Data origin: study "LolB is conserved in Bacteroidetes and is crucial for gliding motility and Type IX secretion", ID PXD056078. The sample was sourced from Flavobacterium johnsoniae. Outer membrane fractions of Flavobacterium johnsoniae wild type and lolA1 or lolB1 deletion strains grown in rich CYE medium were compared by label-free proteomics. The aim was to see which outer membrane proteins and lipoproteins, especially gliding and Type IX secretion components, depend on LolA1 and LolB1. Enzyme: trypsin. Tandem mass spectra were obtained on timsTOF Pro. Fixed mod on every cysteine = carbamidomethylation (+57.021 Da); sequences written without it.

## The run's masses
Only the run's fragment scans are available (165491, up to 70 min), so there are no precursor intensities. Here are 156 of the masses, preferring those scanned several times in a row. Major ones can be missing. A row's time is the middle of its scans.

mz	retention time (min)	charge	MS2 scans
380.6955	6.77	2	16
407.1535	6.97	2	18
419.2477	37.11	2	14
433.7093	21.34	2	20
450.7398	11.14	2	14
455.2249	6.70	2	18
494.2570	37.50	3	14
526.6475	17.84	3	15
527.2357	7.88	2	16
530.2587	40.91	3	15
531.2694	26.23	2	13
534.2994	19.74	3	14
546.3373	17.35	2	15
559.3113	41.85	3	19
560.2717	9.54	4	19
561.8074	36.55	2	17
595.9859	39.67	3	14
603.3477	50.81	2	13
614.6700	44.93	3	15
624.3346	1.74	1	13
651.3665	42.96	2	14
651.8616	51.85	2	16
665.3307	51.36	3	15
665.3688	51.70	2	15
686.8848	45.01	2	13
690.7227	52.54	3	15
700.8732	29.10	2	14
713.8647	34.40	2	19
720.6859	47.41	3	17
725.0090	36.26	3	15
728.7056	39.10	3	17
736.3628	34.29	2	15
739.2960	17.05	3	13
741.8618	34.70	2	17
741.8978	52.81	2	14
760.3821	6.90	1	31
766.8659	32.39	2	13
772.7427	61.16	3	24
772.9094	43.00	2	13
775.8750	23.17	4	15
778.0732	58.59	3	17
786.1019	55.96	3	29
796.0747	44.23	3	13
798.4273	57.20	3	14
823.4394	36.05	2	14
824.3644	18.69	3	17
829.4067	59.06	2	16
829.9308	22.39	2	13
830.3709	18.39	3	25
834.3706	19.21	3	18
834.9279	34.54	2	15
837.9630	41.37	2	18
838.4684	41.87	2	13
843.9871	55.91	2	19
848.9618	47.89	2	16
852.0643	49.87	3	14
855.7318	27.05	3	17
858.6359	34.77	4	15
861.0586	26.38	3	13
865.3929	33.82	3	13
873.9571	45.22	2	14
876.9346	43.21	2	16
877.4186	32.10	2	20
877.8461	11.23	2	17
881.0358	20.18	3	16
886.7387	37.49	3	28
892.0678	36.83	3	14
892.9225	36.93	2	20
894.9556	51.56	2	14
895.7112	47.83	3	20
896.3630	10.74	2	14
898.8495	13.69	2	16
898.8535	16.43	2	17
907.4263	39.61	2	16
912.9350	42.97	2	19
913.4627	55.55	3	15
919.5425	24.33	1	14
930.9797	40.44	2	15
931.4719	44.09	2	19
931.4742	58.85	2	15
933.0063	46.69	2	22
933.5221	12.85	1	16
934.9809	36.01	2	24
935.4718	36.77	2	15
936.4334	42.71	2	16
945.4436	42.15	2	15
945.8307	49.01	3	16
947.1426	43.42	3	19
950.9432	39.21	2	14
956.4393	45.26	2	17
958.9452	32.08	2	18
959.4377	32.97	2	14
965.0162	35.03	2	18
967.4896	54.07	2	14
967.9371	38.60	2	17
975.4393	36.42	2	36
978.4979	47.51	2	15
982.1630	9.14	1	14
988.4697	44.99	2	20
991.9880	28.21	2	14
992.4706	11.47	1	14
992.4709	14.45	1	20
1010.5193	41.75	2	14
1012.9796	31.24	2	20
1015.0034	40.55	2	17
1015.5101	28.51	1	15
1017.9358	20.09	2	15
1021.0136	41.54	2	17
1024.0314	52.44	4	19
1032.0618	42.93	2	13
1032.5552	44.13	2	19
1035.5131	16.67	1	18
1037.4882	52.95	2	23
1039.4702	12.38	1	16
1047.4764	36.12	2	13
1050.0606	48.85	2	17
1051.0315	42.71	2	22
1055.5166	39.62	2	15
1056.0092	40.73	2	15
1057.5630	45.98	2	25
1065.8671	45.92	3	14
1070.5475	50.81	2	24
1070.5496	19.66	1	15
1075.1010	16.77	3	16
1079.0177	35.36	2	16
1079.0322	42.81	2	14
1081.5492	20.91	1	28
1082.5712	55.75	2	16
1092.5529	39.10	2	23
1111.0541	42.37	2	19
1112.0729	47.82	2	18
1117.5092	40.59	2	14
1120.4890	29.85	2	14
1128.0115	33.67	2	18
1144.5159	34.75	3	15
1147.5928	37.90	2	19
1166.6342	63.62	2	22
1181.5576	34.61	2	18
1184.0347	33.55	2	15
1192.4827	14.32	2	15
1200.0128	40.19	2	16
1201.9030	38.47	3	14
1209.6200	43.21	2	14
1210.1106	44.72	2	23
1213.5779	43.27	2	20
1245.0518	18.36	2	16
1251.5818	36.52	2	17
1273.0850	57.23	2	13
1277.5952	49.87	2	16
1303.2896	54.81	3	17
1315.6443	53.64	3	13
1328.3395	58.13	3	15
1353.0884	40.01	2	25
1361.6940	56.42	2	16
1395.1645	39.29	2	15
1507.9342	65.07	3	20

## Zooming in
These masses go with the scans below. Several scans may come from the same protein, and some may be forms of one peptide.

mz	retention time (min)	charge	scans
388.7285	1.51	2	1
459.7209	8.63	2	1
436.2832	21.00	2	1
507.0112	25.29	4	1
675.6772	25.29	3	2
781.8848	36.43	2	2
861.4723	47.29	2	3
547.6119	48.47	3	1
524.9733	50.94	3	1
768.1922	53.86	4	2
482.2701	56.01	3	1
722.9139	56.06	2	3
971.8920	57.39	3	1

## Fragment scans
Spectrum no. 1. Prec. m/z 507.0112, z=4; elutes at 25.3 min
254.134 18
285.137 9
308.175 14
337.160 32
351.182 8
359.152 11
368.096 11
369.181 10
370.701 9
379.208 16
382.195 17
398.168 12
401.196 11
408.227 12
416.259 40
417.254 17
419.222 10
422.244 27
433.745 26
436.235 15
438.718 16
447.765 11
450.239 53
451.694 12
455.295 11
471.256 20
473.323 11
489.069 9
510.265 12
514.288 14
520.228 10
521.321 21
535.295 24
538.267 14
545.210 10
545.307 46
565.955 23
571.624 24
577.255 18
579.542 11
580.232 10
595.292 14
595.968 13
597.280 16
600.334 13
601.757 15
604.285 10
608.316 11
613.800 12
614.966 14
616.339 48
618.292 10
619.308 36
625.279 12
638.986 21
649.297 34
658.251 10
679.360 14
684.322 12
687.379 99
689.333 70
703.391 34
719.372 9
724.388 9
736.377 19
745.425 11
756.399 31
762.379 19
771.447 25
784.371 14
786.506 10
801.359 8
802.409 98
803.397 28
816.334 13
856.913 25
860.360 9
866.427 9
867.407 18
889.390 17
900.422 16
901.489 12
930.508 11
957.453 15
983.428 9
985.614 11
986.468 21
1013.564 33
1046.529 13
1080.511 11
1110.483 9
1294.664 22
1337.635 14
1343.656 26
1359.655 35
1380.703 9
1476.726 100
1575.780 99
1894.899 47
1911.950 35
Peaks accounted for: y3 416.259 | y4 545.307 | y5 616.339 | y6 687.379 | y7 802.409 | y8 930.508 | y12++ 689.333 | y13 1476.726 | y14 1575.780 | y15++ 856.913 | y15+++ 571.624 | y16+++ 595.292 | y18 1911.950 | b5 450.239 | y12-H2O 1359.655 | y18-NH3 1894.899 | internal AHV 308.175 | internal GAAH 337.160 | internal AAHV 379.208
Candidate: LGAAHVVNSMDKDAAEQIR
Chance of being right: 0.99
Protein: alcohol dehydrogenase (SAMN05444388_11243, A0A1M5TUD4)

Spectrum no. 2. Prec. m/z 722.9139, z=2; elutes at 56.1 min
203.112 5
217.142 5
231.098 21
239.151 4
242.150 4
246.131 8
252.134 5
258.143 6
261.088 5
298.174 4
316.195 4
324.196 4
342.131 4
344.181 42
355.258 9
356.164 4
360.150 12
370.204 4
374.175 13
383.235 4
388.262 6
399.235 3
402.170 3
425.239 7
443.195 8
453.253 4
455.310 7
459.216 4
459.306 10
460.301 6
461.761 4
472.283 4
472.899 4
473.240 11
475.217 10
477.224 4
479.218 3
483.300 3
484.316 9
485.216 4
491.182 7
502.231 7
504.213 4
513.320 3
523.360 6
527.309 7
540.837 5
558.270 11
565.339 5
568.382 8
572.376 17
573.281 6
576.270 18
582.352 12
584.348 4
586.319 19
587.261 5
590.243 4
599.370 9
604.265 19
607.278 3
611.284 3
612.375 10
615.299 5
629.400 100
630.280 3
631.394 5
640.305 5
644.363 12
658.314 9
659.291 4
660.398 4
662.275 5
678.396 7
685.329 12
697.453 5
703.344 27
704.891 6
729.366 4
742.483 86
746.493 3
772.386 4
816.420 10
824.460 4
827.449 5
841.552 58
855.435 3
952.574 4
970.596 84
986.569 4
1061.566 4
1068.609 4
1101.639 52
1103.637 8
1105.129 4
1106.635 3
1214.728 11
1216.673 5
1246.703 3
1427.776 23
Peaks accounted for: y3 388.262 | y5 572.376 | y6 629.400 | y7 742.483 | y8 841.552 | y9 970.596 | y10 1101.639 | y11 1214.728 | b2 231.098 | b3 344.181 | b4 475.217 | b5 604.265 | b6 703.344 | b7 816.420 | y2-NH3 258.143 | y6-NH3 612.375 | y9-H2O 952.574 | b6-H2O 685.329 | b8-H2O 855.435 | a5 576.270 | internal LQ 242.150 | internal ELM-H2O 356.164 | internal ELM 374.175
Candidate: TELMEVIGLALQK
Chance of being right: 0.99
Protein: alcohol dehydrogenase (SAMN05444388_11243, A0A1M5TUD4)

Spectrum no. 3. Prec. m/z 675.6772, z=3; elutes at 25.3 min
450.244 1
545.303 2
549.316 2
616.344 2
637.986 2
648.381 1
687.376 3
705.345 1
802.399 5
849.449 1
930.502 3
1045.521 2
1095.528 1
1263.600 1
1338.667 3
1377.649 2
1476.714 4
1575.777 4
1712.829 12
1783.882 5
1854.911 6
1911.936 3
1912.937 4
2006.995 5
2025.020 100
Same neutral mass as scan 1, in a different charge state and at about the same time. Recurring here: scan 1's y4, y5, y6, y7, y8, y13, y14 and y18.
Peaks accounted for: y4 545.303 | y5 616.344 | y6 687.376 | y7 802.399 | y8 930.502 | y9 1045.521 | y11 1263.600 | y12 1377.649 | y13 1476.714 | y14 1575.777 | y15 1712.829 | y16 1783.882 | y17 1854.911 | y18 1911.936 | y18+++ 637.986 | b5 450.244 | b6 549.316 | b7 648.381 | b9 849.449 | b11 1095.528 | b13 1338.667 | b14++ 705.345 | precursor 2025.020 | y18 isotope 1912.937
Candidate: LGAAHVVNSMDKDAAEQIR
Chance of being right: 0.99
Protein: alcohol dehydrogenase (SAMN05444388_11243, A0A1M5TUD4)

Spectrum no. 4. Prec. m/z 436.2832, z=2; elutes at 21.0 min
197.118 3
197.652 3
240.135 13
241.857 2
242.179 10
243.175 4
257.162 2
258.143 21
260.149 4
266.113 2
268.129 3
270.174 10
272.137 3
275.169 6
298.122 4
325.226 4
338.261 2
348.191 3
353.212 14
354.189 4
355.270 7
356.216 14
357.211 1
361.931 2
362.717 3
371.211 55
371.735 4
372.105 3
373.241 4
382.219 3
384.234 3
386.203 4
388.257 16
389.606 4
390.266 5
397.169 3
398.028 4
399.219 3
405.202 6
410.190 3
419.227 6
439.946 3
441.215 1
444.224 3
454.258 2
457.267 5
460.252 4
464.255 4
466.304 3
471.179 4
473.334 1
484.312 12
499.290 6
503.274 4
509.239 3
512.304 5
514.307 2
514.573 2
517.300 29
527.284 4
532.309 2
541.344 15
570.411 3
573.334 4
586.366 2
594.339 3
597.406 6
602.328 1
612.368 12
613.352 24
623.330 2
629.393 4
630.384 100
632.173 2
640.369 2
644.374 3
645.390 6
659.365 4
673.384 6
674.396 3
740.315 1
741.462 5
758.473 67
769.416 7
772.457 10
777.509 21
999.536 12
Peaks accounted for: y2 275.169 | y3 388.257 | y4 517.300 | y5 630.384 | y6 758.473 | b3 355.270 | b4 484.312 | b5 597.406 | y2-H2O 257.162 | y2-NH3 258.143 | y4-H2O 499.290 | y5-H2O 612.368 | y5-NH3 613.352 | y6-NH3 741.462 | b4-H2O 466.304 | internal IEI 356.216
Candidate: IKIEIQK
Chance of being right: 0.85
Protein: alcohol dehydrogenase (SAMN05444388_11243, A0A1M5TUD4)

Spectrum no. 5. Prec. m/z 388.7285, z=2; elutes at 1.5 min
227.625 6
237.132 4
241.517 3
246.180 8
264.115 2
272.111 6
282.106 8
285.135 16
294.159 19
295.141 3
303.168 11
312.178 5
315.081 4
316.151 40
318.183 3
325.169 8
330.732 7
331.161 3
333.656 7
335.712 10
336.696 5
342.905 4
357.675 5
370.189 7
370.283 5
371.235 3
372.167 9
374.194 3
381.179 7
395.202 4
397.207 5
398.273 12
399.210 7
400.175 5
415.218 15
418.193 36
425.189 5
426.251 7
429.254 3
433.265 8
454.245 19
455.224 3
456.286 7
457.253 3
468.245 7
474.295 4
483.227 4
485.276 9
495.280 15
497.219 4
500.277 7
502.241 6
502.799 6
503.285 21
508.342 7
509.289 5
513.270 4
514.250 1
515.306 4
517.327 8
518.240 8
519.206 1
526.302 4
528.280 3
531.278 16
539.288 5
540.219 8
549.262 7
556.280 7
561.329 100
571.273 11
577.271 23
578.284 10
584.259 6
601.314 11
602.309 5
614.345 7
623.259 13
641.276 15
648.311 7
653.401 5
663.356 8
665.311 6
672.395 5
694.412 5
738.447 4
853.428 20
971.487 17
Peaks accounted for: y2 246.180 | y4 474.295 | y5 561.329 | b3 303.168 | b4 418.193 | b5 531.278 | y4-H2O 456.286 | y6-NH3 672.395 | y6-NH3++ 336.696 | b4-H2O 400.175 | b5-H2O 513.270 | b5-NH3 514.250 | a5 503.285 | internal SDL 316.151 | internal KSD 331.161 | internal SDLV 415.218
Candidate: SKSDLVK
Chance of being right: 0.95
Protein: Uncharacterized protein (SAMN05444388_102314, A0A1M5J024)

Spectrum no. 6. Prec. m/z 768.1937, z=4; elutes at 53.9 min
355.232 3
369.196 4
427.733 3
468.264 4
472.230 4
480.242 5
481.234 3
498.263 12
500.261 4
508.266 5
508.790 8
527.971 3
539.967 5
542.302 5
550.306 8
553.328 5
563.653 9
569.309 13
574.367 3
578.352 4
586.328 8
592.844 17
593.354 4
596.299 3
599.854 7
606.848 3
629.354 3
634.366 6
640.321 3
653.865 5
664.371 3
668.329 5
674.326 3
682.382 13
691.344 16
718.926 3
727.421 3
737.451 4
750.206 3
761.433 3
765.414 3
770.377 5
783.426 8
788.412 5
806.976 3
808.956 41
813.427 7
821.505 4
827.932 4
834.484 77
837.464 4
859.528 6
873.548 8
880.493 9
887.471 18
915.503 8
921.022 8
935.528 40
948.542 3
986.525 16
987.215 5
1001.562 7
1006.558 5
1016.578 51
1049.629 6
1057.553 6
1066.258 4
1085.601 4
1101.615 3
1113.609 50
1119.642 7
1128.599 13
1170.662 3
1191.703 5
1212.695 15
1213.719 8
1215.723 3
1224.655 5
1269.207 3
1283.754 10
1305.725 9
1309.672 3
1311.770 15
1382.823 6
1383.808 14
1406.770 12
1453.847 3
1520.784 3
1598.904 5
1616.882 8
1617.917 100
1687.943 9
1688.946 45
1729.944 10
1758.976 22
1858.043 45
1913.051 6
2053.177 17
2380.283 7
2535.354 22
Peaks accounted for: y5 574.367 | y7 834.484 | y8 935.528 | y8++ 468.264 | y10 1119.642 | y12 1305.725 | y13 1406.770 | y15 1616.882 | y15++ 808.956 | y16 1687.943 | y17 1758.976 | y18 1858.043 | y22+++ 761.433 | y26+++ 915.503 | y27+++ 948.542 | b9 1016.578 | b9++ 508.790 | b10 1113.609 | b11 1212.695 | b11++ 606.848 | b12 1311.770 | b13 1382.823 | b14 1453.847 | b14++ 727.421 | y15-H2O 1598.904 | y18-NH3++ 921.022 | y23-NH3 2380.283 | internal PIHDLD 691.344
Candidate: LLVPIHDLDPVVAAPLTDAALTPYSAIKR
Chance of being right: 0.99
Protein: alcohol dehydrogenase (SAMN05444388_11243, A0A1M5TUD4)

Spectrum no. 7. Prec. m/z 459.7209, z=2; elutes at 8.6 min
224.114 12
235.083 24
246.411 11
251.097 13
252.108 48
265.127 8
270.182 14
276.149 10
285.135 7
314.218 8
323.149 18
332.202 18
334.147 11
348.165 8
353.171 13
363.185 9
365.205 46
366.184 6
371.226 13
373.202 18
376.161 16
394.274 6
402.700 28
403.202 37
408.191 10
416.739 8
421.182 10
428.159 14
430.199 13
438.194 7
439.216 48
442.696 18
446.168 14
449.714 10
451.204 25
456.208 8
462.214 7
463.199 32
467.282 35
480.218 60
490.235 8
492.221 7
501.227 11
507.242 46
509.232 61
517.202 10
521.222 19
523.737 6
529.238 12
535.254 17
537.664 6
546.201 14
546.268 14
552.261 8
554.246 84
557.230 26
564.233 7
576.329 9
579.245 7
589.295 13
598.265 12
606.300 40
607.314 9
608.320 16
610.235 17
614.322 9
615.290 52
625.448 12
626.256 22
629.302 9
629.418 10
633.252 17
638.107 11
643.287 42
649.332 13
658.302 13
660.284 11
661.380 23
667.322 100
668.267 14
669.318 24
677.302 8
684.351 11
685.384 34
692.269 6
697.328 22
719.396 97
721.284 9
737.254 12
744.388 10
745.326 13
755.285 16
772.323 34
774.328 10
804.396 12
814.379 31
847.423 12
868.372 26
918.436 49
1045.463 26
Peaks accounted for: y3 439.216 | y4 554.246 | y5 667.322 | y6 804.396 | y6++ 402.700 | b2 252.108 | b4 480.218 | b5 643.287 | b6 772.323 | y5-H2O 649.332 | b2-NH3 235.083 | b3-NH3 348.165 | b4-H2O 462.214 | b4-NH3 463.199 | b5-NH3 626.256 | b6-NH3 755.285 | a2 224.114 | a5 615.290 | precursor-NH3++ 451.204 | internal IDYE 521.222 | internal HIDY 529.238
Candidate: NHIDYEK
Chance of being right: 0.99
Protein: Uncharacterized protein (SAMN05444388_102314, A0A1M5J024)

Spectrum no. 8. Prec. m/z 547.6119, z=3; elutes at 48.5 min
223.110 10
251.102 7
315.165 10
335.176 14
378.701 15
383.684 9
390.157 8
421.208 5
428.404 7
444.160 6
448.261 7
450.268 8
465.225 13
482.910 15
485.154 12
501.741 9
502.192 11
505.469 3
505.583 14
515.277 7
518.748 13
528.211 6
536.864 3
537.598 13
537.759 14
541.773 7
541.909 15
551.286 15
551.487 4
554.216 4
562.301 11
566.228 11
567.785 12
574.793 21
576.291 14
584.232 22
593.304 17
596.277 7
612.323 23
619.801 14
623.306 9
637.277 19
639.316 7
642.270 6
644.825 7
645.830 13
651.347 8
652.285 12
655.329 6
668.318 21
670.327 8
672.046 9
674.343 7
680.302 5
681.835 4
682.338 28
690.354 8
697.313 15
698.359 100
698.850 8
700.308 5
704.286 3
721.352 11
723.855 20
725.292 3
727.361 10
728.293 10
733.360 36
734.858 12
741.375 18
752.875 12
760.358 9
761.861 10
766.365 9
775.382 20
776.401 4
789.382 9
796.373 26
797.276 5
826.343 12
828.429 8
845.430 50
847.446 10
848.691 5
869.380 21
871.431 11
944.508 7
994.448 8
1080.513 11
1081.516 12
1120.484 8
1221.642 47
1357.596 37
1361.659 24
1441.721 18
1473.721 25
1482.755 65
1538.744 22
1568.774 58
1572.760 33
Peaks accounted for: none
Candidate: unknown

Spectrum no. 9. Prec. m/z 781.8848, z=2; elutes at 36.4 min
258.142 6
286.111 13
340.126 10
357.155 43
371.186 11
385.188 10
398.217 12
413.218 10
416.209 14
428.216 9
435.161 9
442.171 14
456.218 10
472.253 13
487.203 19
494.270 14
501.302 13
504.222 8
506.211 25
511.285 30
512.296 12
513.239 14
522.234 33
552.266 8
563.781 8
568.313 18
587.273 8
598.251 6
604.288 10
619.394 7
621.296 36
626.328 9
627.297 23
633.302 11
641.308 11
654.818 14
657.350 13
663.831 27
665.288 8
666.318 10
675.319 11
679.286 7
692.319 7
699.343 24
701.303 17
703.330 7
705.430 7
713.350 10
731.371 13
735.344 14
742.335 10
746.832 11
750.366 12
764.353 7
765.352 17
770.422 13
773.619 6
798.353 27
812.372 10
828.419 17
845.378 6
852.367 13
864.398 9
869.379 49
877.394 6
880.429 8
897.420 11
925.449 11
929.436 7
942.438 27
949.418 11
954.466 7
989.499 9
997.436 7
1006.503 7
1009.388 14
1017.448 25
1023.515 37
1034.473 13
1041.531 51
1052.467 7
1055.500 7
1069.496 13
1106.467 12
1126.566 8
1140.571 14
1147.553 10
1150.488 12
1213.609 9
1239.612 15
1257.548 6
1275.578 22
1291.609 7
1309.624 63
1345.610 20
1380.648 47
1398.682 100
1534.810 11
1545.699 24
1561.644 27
Peaks accounted for: none
Candidate: unknown

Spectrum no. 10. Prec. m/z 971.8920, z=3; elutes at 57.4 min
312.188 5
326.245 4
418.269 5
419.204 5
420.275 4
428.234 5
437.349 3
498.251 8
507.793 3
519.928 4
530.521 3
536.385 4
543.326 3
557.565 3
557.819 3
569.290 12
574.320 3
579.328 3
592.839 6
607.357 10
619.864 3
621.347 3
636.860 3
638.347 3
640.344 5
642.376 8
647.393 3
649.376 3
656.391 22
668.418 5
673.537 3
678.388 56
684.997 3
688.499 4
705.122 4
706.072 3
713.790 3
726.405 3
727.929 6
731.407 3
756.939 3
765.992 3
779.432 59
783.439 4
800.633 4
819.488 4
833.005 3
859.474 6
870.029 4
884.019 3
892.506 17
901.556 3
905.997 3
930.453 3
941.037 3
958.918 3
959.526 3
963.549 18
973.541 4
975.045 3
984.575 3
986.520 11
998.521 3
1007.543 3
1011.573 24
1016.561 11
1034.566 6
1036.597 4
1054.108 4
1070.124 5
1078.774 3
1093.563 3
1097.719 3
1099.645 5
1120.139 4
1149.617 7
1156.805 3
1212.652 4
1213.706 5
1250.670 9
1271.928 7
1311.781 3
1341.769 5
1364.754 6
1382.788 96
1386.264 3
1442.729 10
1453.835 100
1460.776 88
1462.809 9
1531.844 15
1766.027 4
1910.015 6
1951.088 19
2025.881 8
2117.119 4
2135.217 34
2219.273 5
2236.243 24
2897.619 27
Compared with scan 6, this peptide measures about 156.09 Da lighter. Shared peaks include scan 6's b9, b12 and b14. Shifted by that mass: scan 6's y5 to 418.269 (y4 here), y7 to 678.388 (y6 here), y8 to 779.432 (y7 here), y10 to 963.549 (y9 here), y12 to 1149.617 (y11 here).
Peaks accounted for: y4 418.269 | y6 678.388 | y7 779.432 | y8 892.506 | y9 963.549 | y11 1149.617 | y12 1250.670 | y14 1460.776 | y15 1531.844 | b3 326.245 | b5 536.385 | b8 901.556 | b9 1016.561 | b12 1311.781 | b12++ 656.391 | b13 1382.788 | b14 1453.835 | b19 1951.088 | b20++ 1011.573 | b21 2135.217 | b22 2236.243 | y19-NH3++ 941.037 | y20-NH3++ 998.521 | b12-H2O++ 647.393
Candidate: LLVPIHDLDPVVAAPLTDAALTPYSAIK
Chance of being right: 0.99
Protein: alcohol dehydrogenase (SAMN05444388_11243, A0A1M5TUD4)

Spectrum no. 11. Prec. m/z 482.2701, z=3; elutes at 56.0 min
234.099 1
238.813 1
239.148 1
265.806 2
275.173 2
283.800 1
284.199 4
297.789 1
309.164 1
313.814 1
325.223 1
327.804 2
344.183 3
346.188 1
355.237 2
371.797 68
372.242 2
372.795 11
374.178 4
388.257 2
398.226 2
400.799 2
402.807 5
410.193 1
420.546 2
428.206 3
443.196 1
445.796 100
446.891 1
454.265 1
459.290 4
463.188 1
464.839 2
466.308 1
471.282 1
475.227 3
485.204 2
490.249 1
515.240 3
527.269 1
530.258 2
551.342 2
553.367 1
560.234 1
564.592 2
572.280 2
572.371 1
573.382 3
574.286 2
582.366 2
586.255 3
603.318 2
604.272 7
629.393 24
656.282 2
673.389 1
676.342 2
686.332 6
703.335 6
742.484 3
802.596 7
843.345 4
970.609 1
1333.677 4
Same neutral mass as scan 2, at another charge and at about the same time. The peaks in common include scan 2's b4, b5, b6, y3, y5, y6, y7 and y9.
Peaks accounted for: y2 275.173 | y3 388.257 | y4 459.290 | y5 572.371 | y6 629.393 | y7 742.484 | y9 970.609 | b3 344.183 | b4 475.227 | b5 604.272 | b6 703.335 | b5-H2O 586.255
Candidate: TELMEVIGLALQK
Chance of being right: 0.90
Protein: alcohol dehydrogenase (SAMN05444388_11243, A0A1M5TUD4)

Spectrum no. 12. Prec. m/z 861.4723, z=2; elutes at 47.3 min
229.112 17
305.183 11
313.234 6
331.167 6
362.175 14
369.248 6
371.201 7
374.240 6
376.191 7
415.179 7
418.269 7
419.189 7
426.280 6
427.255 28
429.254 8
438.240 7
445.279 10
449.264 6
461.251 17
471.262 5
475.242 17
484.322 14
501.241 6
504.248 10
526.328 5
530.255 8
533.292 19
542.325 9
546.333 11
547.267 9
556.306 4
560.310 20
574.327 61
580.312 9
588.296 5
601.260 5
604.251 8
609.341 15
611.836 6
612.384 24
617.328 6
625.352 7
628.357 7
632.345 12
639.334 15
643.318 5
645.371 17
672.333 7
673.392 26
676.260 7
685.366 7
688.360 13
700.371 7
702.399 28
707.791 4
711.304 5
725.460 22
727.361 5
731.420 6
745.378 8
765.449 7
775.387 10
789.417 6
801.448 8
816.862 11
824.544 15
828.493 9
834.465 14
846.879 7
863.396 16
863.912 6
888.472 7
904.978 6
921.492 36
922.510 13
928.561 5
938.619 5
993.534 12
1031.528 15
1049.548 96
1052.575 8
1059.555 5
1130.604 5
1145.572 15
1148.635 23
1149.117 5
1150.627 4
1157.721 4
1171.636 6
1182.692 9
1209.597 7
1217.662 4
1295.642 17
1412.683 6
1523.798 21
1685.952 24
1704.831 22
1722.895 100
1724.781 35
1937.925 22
Peaks accounted for: y3 305.183 | y4 418.269 | y5 533.292 | y8 834.465 | y9 921.492 | y9++ 461.251 | y11 1049.548 | y12 1148.635 | y15 1523.798 | b4 427.255 | b5 574.327 | b6 673.392 | b8 801.448 | b9 888.472 | y6-H2O 628.357 | y11-H2O 1031.528 | y12-H2O 1130.604 | y13-H2O++ 639.334 | b5-H2O 556.306 | b12-H2O 1171.636 | a5 546.333 | internal DFV 362.175
Candidate: VVIDFVGASSTIDLGTK
Chance of being right: 0.99
Protein: alcohol dehydrogenase (SAMN05444388_11243, A0A1M5TUD4)

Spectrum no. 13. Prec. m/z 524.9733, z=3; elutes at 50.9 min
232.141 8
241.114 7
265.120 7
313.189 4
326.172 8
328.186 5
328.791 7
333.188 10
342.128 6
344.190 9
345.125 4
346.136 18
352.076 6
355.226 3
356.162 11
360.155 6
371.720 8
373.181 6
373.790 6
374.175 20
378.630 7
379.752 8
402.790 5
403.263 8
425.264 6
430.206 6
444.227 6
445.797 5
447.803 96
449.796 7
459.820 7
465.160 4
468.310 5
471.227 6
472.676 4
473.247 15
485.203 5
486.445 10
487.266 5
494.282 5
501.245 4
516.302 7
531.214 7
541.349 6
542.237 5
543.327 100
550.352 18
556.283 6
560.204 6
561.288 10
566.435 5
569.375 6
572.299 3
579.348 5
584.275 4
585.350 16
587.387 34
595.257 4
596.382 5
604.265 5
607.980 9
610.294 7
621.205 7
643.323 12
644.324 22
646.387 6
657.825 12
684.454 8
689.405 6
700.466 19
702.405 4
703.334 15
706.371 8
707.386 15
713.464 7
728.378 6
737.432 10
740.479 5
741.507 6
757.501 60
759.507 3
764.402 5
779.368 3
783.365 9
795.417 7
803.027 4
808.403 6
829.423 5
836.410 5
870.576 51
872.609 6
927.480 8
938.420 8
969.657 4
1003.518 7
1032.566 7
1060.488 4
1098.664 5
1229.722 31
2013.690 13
Compared with scan 2, the neutral mass is about 128.08 Da heavier. Shared peaks include scan 2's b5 and b6. Shifted by that mass: scan 2's y5 to 700.466 (y6 here), y6 to 757.501 (y7 here), y7 to 870.576 (y8 here), y8 to 969.657 (y9 here), y10 to 1229.722 (y11 here).
Peaks accounted for: y3 403.263 | y5 587.387 | y6 700.466 | y7 757.501 | y8 870.576 | y9 969.657 | y11 1229.722 | b5 604.265 | b6 703.334 | y7-NH3 740.479 | b3-H2O 326.172 | internal ALQ 313.189 | internal ELM-H2O 356.162 | internal ELM 374.175
Candidate: TELMEVIGLALQKK
Chance of being right: 0.99
Protein: alcohol dehydrogenase (SAMN05444388_11243, A0A1M5TUD4)

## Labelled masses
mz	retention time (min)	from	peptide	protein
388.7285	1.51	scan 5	SKSDLVK	Uncharacterized protein (A0A1M5J024)
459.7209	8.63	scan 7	NHIDYEK	Uncharacterized protein (A0A1M5J024)
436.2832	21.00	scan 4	IKIEIQK	alcohol dehydrogenase (A0A1M5TUD4)
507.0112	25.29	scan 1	LGAAHVVNSMDKDAAEQIR	alcohol dehydrogenase (A0A1M5TUD4)
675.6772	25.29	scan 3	LGAAHVVNSMDKDAAEQIR	alcohol dehydrogenase (A0A1M5TUD4)
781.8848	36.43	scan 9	unknown	-
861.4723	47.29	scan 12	VVIDFVGASSTIDLGTK	alcohol dehydrogenase (A0A1M5TUD4)
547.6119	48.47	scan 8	unknown	-
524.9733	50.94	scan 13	TELMEVIGLALQKK	alcohol dehydrogenase (A0A1M5TUD4)
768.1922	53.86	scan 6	LLVPIHDLDPVVAAPLTDAALTPYSAIKR	alcohol dehydrogenase (A0A1M5TUD4)
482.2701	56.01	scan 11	TELMEVIGLALQK	alcohol dehydrogenase (A0A1M5TUD4)
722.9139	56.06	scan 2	TELMEVIGLALQK	alcohol dehydrogenase (A0A1M5TUD4)
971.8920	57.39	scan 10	LLVPIHDLDPVVAAPLTDAALTPYSAIK	alcohol dehydrogenase (A0A1M5TUD4)

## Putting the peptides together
- Scans 1, 2, 3, 4, 6, 10, 11, 12 and 13: 7 peptides of alcohol dehydrogenase (SAMN05444388_11243, A0A1M5TUD4). These scans cover residues 132-160, 211-229, 239-255 and 295-315 of its 341 residues.
- Scans 5 and 7: 2 peptides of Uncharacterized protein (SAMN05444388_102314, A0A1M5J024). These scans cover residues 50-56 and 116-122 of its 174 residues.